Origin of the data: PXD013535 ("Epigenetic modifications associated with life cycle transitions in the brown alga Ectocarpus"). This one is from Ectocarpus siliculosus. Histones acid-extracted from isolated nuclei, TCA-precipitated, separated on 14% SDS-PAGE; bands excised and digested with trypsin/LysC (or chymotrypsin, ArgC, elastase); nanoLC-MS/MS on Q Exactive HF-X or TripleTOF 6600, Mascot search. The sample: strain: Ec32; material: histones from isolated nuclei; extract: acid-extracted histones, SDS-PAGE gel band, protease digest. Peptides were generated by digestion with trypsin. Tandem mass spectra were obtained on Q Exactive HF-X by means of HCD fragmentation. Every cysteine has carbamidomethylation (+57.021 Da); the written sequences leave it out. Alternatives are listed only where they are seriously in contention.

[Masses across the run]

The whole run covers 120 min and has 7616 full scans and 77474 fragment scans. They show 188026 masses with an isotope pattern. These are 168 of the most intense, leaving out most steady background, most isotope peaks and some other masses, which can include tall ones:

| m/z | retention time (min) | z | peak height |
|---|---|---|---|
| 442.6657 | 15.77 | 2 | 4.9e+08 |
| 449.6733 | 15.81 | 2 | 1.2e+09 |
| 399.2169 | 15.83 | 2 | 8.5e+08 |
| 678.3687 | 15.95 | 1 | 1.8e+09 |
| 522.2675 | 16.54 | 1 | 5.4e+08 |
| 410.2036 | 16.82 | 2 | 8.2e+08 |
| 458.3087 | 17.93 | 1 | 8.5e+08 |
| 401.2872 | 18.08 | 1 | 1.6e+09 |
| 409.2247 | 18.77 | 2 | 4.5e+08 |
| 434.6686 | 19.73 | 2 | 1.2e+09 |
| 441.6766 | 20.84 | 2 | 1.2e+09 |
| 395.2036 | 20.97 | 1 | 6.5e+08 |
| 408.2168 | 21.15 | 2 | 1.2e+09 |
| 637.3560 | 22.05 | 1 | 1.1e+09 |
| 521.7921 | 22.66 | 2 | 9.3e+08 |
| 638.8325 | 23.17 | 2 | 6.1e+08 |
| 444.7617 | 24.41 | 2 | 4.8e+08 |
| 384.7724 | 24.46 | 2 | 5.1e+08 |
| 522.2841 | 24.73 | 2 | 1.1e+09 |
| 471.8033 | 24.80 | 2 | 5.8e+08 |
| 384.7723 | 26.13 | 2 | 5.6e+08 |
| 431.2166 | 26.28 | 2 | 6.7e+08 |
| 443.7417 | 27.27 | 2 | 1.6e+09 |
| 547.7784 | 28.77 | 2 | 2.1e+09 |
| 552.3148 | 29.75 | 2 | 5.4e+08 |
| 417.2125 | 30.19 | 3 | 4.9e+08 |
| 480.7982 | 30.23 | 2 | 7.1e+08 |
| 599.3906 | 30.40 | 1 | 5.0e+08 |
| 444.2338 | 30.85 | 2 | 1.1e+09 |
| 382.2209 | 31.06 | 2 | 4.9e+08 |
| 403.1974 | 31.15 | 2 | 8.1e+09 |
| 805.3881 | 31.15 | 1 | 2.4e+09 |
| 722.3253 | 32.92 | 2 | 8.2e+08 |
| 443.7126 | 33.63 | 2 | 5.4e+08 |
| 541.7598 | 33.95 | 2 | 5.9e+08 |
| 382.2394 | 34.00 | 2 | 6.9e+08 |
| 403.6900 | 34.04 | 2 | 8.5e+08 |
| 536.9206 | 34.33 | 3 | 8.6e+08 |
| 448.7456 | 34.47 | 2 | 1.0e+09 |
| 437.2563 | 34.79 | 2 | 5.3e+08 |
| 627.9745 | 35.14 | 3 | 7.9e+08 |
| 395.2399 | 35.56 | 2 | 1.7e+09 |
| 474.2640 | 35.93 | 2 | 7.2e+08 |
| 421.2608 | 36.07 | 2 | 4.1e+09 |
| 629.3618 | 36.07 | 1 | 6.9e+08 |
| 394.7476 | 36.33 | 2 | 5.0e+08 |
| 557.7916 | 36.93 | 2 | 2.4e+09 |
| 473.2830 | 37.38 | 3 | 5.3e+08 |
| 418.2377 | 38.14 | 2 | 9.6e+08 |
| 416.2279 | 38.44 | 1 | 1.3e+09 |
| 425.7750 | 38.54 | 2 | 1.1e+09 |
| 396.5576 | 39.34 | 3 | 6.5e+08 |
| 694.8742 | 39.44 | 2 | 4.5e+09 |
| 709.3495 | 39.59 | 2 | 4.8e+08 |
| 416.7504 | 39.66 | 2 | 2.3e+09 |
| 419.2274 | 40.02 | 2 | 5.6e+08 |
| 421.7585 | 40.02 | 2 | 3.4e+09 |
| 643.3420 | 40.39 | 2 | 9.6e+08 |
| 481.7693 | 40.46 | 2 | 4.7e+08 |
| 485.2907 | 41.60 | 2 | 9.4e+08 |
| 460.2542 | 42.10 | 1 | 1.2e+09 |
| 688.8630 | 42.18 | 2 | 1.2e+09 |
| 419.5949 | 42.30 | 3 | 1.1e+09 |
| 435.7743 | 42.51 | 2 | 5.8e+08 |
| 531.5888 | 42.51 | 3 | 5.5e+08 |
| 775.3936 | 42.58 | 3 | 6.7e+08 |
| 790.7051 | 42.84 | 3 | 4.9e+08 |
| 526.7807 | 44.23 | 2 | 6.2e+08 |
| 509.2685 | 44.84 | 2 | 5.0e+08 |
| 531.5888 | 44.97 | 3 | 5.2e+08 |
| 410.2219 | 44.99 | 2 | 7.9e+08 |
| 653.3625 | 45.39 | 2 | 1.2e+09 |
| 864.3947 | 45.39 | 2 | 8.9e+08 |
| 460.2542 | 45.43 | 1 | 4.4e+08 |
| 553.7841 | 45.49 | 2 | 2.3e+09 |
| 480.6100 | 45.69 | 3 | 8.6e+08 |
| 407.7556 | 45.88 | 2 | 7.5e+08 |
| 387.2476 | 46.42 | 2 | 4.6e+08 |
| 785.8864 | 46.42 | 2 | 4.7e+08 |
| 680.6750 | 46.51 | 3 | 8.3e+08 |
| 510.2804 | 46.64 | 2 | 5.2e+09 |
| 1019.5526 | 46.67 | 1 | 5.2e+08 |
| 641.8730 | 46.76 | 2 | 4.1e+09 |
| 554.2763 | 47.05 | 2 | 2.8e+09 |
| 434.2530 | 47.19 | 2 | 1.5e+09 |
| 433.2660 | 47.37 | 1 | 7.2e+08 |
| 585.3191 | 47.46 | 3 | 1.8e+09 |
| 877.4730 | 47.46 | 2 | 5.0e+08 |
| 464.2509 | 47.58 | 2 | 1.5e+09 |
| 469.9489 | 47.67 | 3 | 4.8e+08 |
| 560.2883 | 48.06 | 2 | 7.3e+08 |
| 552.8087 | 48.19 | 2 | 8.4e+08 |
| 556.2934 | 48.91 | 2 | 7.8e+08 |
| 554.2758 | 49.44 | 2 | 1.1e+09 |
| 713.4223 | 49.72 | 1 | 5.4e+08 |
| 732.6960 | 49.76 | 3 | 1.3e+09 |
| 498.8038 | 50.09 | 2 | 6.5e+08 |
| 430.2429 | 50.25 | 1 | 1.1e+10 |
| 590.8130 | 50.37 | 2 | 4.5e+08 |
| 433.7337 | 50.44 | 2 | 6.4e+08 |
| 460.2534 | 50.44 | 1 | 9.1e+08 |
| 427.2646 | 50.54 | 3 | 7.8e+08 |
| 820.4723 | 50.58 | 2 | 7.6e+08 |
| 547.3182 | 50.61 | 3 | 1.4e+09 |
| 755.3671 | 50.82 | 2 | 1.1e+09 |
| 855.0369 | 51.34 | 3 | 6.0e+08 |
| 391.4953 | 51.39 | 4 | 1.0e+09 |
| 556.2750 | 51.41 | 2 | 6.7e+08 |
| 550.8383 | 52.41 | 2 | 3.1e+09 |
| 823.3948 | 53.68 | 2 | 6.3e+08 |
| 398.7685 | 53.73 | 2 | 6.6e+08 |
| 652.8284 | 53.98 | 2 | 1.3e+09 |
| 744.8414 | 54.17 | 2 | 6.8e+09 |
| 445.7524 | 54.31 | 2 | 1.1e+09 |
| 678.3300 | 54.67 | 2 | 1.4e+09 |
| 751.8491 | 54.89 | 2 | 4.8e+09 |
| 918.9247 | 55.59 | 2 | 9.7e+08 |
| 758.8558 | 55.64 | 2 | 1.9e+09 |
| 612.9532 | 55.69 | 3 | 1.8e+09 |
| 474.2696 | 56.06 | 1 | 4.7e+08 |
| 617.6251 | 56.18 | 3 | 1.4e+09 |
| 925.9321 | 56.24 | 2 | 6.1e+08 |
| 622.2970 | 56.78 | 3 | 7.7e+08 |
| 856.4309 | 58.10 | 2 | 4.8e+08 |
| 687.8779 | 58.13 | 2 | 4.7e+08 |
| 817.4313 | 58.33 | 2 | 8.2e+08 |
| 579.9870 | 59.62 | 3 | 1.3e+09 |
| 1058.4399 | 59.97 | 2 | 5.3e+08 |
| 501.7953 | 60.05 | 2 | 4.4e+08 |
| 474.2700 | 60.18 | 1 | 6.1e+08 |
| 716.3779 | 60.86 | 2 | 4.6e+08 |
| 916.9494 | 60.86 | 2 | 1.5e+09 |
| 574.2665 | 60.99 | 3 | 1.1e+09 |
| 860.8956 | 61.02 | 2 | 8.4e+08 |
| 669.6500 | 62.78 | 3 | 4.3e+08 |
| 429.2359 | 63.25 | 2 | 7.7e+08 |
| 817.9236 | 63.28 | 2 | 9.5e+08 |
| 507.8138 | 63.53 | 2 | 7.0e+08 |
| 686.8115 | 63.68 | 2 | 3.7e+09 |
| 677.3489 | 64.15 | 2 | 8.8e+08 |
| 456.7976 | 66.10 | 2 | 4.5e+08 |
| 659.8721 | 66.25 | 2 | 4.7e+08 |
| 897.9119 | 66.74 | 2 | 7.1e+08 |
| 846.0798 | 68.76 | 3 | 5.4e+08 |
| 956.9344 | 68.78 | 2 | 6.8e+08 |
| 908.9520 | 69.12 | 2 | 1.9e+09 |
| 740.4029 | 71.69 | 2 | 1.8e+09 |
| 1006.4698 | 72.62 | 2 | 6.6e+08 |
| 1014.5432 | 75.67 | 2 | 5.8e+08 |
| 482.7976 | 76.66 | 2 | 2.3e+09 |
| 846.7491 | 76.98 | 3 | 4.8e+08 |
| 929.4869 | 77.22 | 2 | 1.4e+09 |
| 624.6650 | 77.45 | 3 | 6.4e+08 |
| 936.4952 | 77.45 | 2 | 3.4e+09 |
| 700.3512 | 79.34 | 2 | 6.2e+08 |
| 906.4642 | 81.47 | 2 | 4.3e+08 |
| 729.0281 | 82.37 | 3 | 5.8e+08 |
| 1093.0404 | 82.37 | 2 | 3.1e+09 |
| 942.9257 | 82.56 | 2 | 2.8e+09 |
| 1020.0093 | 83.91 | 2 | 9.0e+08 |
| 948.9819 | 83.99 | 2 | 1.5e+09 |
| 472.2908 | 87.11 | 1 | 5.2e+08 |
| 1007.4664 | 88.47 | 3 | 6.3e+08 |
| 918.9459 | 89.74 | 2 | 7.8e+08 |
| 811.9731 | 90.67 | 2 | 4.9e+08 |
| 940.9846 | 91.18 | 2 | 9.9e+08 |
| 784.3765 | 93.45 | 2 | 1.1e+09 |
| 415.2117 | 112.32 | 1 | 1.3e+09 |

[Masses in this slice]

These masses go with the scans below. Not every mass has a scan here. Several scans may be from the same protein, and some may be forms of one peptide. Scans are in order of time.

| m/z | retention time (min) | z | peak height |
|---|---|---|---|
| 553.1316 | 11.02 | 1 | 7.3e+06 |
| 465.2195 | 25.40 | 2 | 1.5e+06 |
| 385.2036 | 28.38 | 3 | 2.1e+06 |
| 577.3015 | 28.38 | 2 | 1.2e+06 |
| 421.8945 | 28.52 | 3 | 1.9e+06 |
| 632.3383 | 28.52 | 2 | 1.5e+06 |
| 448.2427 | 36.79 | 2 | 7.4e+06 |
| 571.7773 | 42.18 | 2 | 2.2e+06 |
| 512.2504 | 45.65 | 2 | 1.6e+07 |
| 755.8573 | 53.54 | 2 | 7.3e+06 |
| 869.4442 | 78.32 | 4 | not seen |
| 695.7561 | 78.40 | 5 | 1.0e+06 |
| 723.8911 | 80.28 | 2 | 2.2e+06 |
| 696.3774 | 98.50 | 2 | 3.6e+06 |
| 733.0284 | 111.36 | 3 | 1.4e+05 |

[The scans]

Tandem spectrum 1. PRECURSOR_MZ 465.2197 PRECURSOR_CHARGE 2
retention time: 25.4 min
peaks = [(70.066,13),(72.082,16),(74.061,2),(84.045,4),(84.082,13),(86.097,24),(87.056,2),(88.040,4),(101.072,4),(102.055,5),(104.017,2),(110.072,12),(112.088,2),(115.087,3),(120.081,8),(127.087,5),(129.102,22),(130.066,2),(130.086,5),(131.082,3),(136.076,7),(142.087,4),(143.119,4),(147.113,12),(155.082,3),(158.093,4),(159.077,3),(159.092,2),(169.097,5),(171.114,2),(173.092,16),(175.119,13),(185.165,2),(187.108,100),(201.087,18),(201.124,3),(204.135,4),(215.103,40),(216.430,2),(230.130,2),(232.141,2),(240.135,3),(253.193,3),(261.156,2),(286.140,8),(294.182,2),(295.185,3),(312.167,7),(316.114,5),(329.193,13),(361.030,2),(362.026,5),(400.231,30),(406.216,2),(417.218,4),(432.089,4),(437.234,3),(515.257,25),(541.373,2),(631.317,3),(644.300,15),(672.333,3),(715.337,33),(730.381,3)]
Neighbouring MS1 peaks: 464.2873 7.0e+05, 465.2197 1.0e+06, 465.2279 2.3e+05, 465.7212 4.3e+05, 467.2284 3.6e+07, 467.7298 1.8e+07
Peptide call: DVAEDAPGR, 99%
From: isoleucine--tRNA ligase (ILERS, D7FTL9)
Marked peaks: 175.119 is y1 +R | 232.141 is y2 +G | 329.193 is y3 +P | 400.231 is y4 +A | 515.257 is y5 +D | 644.300 is y6 +E | 715.337 is y7 +A | 215.103 is b2 +DV | 286.140 is b3 +A | 158.093 is y1-NH3 | 312.167 is y3-NH3 | 88.040 is a1 | 187.108 is a2 | 127.087 is internal-PG-CO | 143.119 is internal-VA-CO | 155.082 is internal-PG | 169.097 is internal-AP | 171.114 is internal-VA | 173.092 is internal-AE-CO | 201.087 is internal-AE | 316.114 is internal-AED | 70.066 is immonium P | 72.082 is immonium V | 84.045 is immonium E-H2O | 102.055 is immonium E | 112.088 is immonium R-NH3

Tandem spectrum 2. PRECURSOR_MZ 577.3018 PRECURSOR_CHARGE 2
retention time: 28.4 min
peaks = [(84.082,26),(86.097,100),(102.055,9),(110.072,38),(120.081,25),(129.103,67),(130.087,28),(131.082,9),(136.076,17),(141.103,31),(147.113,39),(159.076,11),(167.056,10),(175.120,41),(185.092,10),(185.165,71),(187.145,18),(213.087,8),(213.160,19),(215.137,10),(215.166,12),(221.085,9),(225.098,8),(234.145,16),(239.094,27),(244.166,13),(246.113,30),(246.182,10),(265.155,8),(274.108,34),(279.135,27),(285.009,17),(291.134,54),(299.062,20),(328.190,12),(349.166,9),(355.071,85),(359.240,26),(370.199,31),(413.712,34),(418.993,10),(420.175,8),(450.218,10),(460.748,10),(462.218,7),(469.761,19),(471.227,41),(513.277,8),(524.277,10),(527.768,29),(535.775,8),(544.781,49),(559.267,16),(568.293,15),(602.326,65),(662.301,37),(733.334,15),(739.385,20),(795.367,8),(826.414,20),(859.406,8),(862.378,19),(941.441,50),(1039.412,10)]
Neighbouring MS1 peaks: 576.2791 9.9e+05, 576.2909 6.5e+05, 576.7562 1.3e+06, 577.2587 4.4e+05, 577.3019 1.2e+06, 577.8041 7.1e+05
Peptide call: VIDSHGADALR, 99%
From: isoleucine--tRNA ligase (ILERS, D7FTL9)
Marked peaks: 175.120 is y1 +R | 359.240 is y3 +AL | 602.326 is y6 +GAD | 739.385 is y7 +H | 370.199 is y7++ | 826.414 is y8 +S | 413.712 is y8++ | 941.441 is y9 +D | 471.227 is y9++ | 527.768 is y10++ +I | 213.160 is b2 +VI | 328.190 is b3 +D | 795.367 is b8 | 462.218 is y9-H2O++ | 185.165 is a2 | 568.293 is p-H2O++ | 225.098 is internal-SH | 86.097 is immonium L/I | 110.072 is immonium H

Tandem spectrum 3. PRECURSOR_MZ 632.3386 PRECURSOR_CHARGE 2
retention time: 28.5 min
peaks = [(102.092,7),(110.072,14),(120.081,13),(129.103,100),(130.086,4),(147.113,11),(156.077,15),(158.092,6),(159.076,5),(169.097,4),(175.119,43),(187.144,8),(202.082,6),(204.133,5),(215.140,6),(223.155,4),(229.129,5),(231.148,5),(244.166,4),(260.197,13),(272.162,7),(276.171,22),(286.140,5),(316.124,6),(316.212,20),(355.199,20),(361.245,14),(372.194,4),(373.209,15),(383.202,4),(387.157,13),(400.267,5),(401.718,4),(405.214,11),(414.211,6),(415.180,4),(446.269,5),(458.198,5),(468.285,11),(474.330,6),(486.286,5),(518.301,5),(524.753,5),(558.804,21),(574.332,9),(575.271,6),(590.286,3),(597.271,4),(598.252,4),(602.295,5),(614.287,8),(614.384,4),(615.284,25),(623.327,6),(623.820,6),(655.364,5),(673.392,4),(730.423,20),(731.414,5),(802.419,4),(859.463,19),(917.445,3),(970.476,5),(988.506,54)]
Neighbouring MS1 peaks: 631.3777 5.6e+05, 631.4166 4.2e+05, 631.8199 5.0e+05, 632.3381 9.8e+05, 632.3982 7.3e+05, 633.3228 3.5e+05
Peptide call: FKEEGVQATVR, 99%
From: isoleucine--tRNA ligase (ILERS, D7FTL9)
Marked peaks: 175.119 is y1 +R | 446.269 is y4 +ATV | 574.332 is y5 +Q | 730.423 is y7 +GV | 859.463 is y8 +E | 988.506 is y9 +E | 558.804 is y10++ +K | 276.171 is b2 +FK | 405.214 is b3 +E | 158.092 is y1-NH3 | 623.820 is p-NH3++ | 272.162 is internal-ATV | 286.140 is internal-EGV | 415.180 is internal-EEGV | 120.081 is immonium F

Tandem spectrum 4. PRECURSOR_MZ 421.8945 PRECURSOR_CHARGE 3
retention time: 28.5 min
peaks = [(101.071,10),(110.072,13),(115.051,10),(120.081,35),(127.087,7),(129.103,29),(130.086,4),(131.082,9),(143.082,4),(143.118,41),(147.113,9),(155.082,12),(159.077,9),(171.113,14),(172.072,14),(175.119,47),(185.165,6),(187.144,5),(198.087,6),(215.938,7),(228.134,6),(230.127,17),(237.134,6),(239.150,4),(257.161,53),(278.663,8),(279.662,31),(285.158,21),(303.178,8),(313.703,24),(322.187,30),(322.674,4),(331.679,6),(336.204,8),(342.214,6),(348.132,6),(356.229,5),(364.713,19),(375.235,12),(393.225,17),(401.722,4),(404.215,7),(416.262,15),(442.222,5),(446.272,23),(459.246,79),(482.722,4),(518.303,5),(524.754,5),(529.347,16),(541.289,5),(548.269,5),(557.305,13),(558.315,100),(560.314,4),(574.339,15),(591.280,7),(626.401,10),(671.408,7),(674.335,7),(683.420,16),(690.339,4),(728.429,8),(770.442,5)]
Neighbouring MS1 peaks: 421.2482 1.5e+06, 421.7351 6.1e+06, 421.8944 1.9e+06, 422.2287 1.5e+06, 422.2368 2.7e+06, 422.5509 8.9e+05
Same neutral mass as scan 3, at another charge and at about the same time. Shared peaks include scan 3's y1, y4 and y5.
Peptide call: FKEEGVQATVR, 98%
From: isoleucine--tRNA ligase (ILERS, D7FTL9)
Marked peaks: 175.119 is y1 +R | 375.235 is y3 +TV | 446.272 is y4 +A | 574.339 is y5 +Q | 591.280 is b5 | 690.339 is b6 +V | 257.161 is y2-NH3 | 557.305 is y5-NH3 | 278.663 is y5-H2O++ | 285.158 is internal-GVQ | 101.071 is immonium Q | 120.081 is immonium F
Probable co-eluting peptide: ASGPLIQR (2+), giving 159.077 is b2 | 303.178 is y2 | 416.262 is y3 | 529.347 is y4 | 626.401 is y5 | 683.420 is y6

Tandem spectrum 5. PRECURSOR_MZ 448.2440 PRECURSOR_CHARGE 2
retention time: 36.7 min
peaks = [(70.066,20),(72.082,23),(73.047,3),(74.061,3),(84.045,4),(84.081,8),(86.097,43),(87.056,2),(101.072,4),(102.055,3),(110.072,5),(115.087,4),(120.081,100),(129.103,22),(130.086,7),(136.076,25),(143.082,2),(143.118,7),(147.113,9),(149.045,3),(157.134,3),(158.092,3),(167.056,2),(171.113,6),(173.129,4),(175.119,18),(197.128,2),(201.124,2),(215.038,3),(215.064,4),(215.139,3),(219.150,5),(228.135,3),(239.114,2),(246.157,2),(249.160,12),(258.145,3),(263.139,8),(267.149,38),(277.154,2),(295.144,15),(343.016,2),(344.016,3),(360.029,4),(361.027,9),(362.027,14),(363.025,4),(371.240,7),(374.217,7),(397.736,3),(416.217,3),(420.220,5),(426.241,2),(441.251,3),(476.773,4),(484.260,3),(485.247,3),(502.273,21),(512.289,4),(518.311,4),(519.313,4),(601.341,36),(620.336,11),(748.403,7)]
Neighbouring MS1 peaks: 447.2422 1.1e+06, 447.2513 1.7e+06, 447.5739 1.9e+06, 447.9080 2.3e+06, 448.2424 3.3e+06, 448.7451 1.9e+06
Peptide call: FFVQQAR, 99%
From: isoleucine--tRNA ligase (ILERS, D7FTL9)
Marked peaks: 175.119 is y1 +R | 246.157 is y2 +A | 374.217 is y3 +Q | 502.273 is y4 +Q | 601.341 is y5 +V | 748.403 is y6 +F | 295.144 is b2 +FF | 158.092 is y1-NH3 | 484.260 is y4-H2O | 485.247 is y4-NH3 | 267.149 is a2 | 228.135 is internal-VQ | 72.082 is immonium V | 84.045 is immonium Q-NH3 | 101.072 is immonium Q | 120.081 is immonium F

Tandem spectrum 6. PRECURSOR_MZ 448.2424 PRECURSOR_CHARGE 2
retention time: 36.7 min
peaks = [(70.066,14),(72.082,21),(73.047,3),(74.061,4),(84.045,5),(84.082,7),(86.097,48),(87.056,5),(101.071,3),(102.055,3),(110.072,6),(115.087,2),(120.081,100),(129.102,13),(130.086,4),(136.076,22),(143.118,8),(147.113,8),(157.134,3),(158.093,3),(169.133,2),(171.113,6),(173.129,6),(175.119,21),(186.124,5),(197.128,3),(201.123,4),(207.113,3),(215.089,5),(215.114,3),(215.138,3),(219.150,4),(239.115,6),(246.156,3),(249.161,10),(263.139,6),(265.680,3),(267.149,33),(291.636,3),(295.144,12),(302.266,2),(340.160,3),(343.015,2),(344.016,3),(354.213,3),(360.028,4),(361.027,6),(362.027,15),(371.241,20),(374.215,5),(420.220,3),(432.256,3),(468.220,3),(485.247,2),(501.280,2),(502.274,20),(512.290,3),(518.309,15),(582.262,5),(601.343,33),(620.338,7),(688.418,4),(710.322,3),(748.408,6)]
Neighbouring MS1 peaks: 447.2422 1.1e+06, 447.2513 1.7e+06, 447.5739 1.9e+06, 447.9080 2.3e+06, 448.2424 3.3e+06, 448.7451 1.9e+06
The same precursor as scan 5 and at about the same time. Recurring here: scan 5's b2, y1, y2, y3, y4, y5 and y6.
Peptide call: FFVQQAR, 99%
From: isoleucine--tRNA ligase (ILERS, D7FTL9)
Marked peaks: 175.119 is y1 +R | 246.156 is y2 +A | 374.215 is y3 +Q | 502.274 is y4 +Q | 601.343 is y5 +V | 748.408 is y6 +F | 295.144 is b2 +FF | 158.093 is y1-NH3 | 485.247 is y4-NH3 | 267.149 is a2 | 72.082 is immonium V | 84.045 is immonium Q-NH3 | 101.071 is immonium Q | 120.081 is immonium F
Probable co-eluting peptide: THTQNAGIFPVR (3+), giving 239.115 is b2 | 340.160 is b3 | 371.241 is y3 | 468.220 is b4 | 518.309 is y4 | 582.262 is b5 | 688.418 is y6 | 710.322 is b7

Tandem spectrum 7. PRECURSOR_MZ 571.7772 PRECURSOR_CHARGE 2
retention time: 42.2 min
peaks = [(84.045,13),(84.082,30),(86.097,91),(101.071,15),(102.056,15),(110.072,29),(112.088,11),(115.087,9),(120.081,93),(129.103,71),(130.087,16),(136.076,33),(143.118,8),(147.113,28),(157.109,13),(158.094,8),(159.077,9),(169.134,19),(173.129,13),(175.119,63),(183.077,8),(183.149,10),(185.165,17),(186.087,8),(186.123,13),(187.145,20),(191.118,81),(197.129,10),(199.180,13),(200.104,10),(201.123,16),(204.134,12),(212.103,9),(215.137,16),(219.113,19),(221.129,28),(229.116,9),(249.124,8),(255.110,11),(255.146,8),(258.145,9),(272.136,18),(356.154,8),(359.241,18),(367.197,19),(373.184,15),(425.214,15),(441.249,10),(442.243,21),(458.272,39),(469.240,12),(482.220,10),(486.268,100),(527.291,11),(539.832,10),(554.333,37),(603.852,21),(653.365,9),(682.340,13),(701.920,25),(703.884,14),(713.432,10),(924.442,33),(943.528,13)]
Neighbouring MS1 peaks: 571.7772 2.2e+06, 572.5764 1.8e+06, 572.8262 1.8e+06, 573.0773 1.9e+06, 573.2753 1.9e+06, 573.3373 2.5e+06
Peptide call: AFGGQSLDYGK, 99%
From: succinate dehydrogenase (SDH1, D8LSF2)
Marked peaks: 147.113 is y1 +K | 204.134 is y2 +G | 367.197 is y3 +Y | 482.220 is y4 +D | 682.340 is y6 +SL | 924.442 is y9 +GGQ | 219.113 is b2 +AF | 129.103 is y1-H2O | 130.087 is y1-NH3 | 186.123 is y2-H2O | 191.118 is a2 | 84.045 is immonium Q-NH3 | 84.082 is immonium K-NH3 | 86.097 is immonium L/I | 101.071 is immonium Q | 120.081 is immonium F | 136.076 is immonium Y

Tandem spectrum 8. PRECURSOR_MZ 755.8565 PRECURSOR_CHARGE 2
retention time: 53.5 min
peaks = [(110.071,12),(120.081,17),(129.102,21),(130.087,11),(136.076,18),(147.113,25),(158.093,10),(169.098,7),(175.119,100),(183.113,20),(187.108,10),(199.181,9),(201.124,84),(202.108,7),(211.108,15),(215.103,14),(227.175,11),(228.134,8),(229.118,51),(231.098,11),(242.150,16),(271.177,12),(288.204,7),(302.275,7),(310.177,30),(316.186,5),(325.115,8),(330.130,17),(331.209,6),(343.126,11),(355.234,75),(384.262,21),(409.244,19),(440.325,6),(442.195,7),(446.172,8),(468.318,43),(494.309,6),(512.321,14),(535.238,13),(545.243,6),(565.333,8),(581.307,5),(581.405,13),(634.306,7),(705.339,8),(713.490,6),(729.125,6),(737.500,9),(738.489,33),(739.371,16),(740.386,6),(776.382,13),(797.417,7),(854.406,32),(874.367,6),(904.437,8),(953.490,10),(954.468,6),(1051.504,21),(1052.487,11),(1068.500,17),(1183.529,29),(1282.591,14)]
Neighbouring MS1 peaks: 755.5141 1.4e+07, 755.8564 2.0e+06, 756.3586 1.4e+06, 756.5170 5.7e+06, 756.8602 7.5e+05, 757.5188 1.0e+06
Peptide call: GDTSVFQAAVSEDGK, 90%
From: isoleucine--tRNA ligase (ILERS, D7FTL9)
Marked peaks: 147.113 is y1 +K | 535.238 is y5 | 634.306 is y6 +V | 705.339 is y7 +A | 776.382 is y8 +A | 904.437 is y9 +Q | 1051.504 is y10 +F | 129.102 is y1-H2O | 130.087 is y1-NH3 | 187.108 is y2-NH3 | 343.126 is b4-H2O | 442.195 is b5-H2O | 120.081 is immonium F

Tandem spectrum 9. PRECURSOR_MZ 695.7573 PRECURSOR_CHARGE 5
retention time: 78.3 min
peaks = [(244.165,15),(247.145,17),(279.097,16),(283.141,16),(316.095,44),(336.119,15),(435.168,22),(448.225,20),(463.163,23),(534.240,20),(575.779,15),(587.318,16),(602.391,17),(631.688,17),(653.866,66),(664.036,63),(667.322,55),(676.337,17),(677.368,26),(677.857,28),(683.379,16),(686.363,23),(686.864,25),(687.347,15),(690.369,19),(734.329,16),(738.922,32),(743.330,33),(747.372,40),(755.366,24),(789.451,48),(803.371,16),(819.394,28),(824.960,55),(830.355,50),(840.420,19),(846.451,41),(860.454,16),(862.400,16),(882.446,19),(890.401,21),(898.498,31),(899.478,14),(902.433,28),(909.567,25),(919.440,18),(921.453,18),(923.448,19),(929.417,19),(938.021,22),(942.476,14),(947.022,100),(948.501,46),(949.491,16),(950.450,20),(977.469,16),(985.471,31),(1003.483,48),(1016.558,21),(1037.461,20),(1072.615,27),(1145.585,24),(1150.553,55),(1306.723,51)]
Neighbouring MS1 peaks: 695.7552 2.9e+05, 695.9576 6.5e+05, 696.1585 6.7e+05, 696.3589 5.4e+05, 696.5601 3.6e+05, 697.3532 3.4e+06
Peptide call: LSEGRPDFTFYDGPPFATGLPHYGHILAGTIK, 90%
From: isoleucine--tRNA ligase (ILERS, D7FTL9)
Marked peaks: 602.391 is y6 | 1072.615 is y10 | 1306.723 is y12 +PH | 653.866 is y12++ | 738.922 is y14++ +GL | 789.451 is y15++ +T | 824.960 is y16++ +A | 898.498 is y17++ +F | 947.022 is y18++ +P | 631.688 is y18+++ | 664.036 is y19+++ +P | 755.366 is b7 | 902.433 is b8 +F | 1003.483 is b9 +T | 1150.553 is b10 +F | 575.779 is b10++ | 743.330 is b13++ +YDG | 938.021 is y18-H2O++ | 985.471 is b9-H2O | 734.329 is b13-H2O++ | 279.097 is internal-YD | 336.119 is internal-YDG | 587.318 is internal-PFATGL
Probable co-eluting peptide: SLGM(ox)SLDFHETKDGFELIADLPGM(ox)K (4+), giving 448.225 is y4 | 676.337 is y6 | 747.372 is y7 | 860.454 is y8

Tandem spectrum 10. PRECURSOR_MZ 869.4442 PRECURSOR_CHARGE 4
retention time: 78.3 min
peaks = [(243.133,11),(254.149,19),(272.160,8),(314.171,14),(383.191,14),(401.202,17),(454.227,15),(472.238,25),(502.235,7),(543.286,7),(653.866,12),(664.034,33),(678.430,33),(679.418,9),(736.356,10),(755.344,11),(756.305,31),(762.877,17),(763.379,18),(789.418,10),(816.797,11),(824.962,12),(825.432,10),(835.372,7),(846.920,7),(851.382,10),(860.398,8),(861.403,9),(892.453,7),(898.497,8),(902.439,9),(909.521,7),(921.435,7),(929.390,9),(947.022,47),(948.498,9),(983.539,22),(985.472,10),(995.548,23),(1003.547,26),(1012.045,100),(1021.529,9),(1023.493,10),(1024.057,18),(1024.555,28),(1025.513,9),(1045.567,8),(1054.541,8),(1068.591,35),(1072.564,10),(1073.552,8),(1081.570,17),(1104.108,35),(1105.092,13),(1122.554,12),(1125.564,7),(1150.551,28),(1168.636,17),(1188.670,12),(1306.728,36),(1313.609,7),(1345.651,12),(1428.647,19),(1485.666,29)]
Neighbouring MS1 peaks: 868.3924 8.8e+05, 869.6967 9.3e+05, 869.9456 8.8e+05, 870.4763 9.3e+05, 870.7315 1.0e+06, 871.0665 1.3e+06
Same neutral mass as scan 9, at another charge and at about the same time. Shared peaks include scan 9's b8, b10, y12, y12++, y16++, y17++, y18++ and y19+++.
Peptide call: LSEGRPDFTFYDGPPFATGLPHYGHILAGTIK, 90%
From: isoleucine--tRNA ligase (ILERS, D7FTL9)
Marked peaks: 1306.728 is y12 | 653.866 is y12++ | 824.962 is y16++ | 898.497 is y17++ +F | 947.022 is y18++ +P | 995.548 is y19++ +P | 664.034 is y19+++ | 1024.057 is y20++ +G | 1081.570 is y21++ +D | 543.286 is b5 | 902.439 is b8 +PDF | 1150.551 is b10 +TF | 1313.609 is b11 +Y | 1428.647 is b12 +D | 1485.666 is b13 +G | 1072.564 is y21-H2O++ | 985.472 is b9-H2O | 1122.554 is a10 | 254.149 is internal-TGL-H2O | 272.160 is internal-TGL | 1024.555 is y20++ 13C

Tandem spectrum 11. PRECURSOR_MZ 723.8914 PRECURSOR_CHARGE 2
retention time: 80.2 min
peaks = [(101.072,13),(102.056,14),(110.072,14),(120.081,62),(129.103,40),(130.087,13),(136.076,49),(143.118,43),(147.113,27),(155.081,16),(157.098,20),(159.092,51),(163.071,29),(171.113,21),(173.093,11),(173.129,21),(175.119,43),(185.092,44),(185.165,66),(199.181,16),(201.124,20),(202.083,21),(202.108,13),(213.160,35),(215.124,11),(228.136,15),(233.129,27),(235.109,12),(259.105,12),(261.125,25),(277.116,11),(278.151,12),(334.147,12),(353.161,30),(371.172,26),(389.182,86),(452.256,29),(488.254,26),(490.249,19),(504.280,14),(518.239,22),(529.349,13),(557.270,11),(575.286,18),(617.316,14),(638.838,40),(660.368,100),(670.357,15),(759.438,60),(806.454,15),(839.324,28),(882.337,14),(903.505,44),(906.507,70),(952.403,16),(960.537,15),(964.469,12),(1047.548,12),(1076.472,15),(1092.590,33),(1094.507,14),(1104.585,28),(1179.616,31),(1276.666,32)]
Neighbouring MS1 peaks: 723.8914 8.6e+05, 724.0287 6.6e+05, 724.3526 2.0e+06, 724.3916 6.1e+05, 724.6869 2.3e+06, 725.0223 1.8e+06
Peptide call: AVPSWFVGVESIR, 99%
From: isoleucine--tRNA ligase (ILERS, D7FTL9)
Marked peaks: 175.119 is y1 +R | 504.280 is y4 +ESI | 660.368 is y6 +GV | 759.438 is y7 +V | 906.507 is y8 +F | 1092.590 is y9 +W | 1179.616 is y10 +S | 1276.666 is y11 +P | 638.838 is y11++ | 171.113 is b2 +AV | 143.118 is a2 | 353.161 is internal-PSW-H2O | 371.172 is internal-PSW | 490.249 is internal-WFVG | 518.239 is internal-PSWF | 102.056 is immonium E | 120.081 is immonium F | 159.092 is immonium W

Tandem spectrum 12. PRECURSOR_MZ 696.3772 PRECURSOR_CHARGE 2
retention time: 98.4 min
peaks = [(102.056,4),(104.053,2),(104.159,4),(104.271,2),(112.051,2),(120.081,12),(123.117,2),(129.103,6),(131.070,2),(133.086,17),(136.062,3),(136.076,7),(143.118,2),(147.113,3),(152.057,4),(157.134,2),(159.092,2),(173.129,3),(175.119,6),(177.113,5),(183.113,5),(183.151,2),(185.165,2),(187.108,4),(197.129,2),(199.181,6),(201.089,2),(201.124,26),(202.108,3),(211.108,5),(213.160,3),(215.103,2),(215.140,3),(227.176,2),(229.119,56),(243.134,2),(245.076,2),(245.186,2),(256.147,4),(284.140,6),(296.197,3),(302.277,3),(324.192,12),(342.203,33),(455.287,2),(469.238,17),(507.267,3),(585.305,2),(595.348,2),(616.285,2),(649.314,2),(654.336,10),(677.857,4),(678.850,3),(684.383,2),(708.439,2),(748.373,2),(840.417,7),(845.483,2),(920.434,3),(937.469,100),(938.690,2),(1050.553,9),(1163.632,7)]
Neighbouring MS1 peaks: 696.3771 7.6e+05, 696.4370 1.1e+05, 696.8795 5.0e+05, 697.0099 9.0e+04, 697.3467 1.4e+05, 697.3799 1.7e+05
Peptide call: EVLLPWFNAFR, 98%
From: isoleucine--tRNA ligase (ILERS, D7FTL9)
Marked peaks: 175.119 is y1 +R | 507.267 is y4 +NAF | 654.336 is y5 +F | 840.417 is y6 +W | 937.469 is y7 +P | 469.238 is y7++ | 1050.553 is y8 +L | 1163.632 is y9 +L | 229.119 is b2 +EV | 342.203 is b3 +L | 455.287 is b4 +L | 920.434 is y7-NH3 | 211.108 is b2-H2O | 324.192 is b3-H2O | 102.056 is a1 | 201.124 is a2 | 185.165 is internal-VL-CO | 199.181 is internal-LL-CO | 213.160 is internal-VL | 227.176 is internal-LL | 256.147 is internal-PW-CO | 284.140 is internal-PW | 616.285 is internal-PWFNA | 120.081 is immonium F | 159.092 is immonium W

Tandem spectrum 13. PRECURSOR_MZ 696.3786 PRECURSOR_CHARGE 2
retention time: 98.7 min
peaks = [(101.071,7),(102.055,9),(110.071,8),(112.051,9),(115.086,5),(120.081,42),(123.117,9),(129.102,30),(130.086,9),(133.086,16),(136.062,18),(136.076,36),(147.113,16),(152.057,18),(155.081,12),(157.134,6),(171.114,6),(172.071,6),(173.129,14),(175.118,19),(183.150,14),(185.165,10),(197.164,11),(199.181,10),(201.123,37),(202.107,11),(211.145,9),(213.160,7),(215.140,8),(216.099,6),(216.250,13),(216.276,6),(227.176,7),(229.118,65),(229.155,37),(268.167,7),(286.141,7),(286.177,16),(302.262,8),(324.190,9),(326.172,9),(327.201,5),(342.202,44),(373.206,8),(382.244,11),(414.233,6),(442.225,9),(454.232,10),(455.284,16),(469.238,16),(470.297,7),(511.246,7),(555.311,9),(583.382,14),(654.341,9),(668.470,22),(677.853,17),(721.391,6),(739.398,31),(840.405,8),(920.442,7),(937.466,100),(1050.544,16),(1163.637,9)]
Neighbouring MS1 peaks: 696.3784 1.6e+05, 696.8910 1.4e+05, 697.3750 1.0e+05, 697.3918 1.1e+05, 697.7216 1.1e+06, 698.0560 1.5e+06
The same precursor as scan 12 and at about the same time. The peaks in common include scan 12's b4, y1, y5, y6, y7, y7++, y8 and y9.
Peptide call: EVLLPWFNAFR, 85%; another sequence or form, 15%
From: isoleucine--tRNA ligase (ILERS, D7FTL9)
Marked peaks: 175.118 is y1 +R | 654.341 is y5 | 840.405 is y6 +W | 937.466 is y7 +P | 469.238 is y7++ | 1050.544 is y8 +L | 1163.637 is y9 +L | 229.118 is b2 +EV | 342.202 is b3 +L | 455.284 is b4 +L | 920.442 is y7-NH3 | 324.190 is b3-H2O | 102.055 is a1 | 201.123 is a2 | 183.150 is internal-LP-CO | 185.165 is internal-VL-CO | 199.181 is internal-LL-CO | 211.145 is internal-LP | 213.160 is internal-VL | 227.176 is internal-LL | 120.081 is immonium F

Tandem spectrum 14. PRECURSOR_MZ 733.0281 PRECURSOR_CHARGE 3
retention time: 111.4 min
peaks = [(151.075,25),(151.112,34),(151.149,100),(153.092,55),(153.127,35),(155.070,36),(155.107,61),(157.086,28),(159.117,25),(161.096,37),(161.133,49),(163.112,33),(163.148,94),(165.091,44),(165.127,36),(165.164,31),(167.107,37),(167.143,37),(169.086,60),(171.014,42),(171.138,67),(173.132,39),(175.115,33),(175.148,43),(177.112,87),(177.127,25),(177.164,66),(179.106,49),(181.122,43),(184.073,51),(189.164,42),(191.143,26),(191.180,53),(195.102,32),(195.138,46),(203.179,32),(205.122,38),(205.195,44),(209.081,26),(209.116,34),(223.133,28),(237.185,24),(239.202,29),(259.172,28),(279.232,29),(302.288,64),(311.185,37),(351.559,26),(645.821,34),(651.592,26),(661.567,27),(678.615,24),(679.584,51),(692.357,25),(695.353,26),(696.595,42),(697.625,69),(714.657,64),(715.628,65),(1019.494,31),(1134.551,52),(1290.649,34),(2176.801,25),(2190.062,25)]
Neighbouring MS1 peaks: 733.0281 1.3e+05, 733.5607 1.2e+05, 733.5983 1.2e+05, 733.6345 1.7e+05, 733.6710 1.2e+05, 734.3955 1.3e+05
Peptide call: no confident match

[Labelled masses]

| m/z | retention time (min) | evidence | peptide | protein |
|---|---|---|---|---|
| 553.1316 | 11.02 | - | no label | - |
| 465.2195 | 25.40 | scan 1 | DVAEDAPGR | ILERS |
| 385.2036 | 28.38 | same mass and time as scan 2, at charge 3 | VIDSHGADALR | ILERS |
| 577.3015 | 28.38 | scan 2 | VIDSHGADALR | ILERS |
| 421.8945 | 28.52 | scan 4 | FKEEGVQATVR | ILERS |
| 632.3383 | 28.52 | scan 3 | FKEEGVQATVR | ILERS |
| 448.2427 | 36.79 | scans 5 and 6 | FFVQQAR | ILERS |
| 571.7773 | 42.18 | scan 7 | AFGGQSLDYGK | SDH1 |
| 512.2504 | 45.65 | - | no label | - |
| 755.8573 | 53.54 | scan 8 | GDTSVFQAAVSEDGK | ILERS |
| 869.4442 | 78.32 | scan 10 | LSEGRPDFTFYDGPPFATGLPHYGHILAGTIK | ILERS |
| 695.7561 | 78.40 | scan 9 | LSEGRPDFTFYDGPPFATGLPHYGHILAGTIK | ILERS |
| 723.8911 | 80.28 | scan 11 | AVPSWFVGVESIR | ILERS |
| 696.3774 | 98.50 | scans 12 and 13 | EVLLPWFNAFR | ILERS |
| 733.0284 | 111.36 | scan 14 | no label | - |

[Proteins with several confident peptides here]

- Scans 1, 2, 3, 4, 5, 6, 8, 9, 10, 11, 12 and 13: 8 peptides of isoleucine--tRNA ligase (ILERS, D7FTL9). These scans cover residues 46-77, 432-444, 635-645, 661-689, 817-825 and 980-994 of its 1193 residues.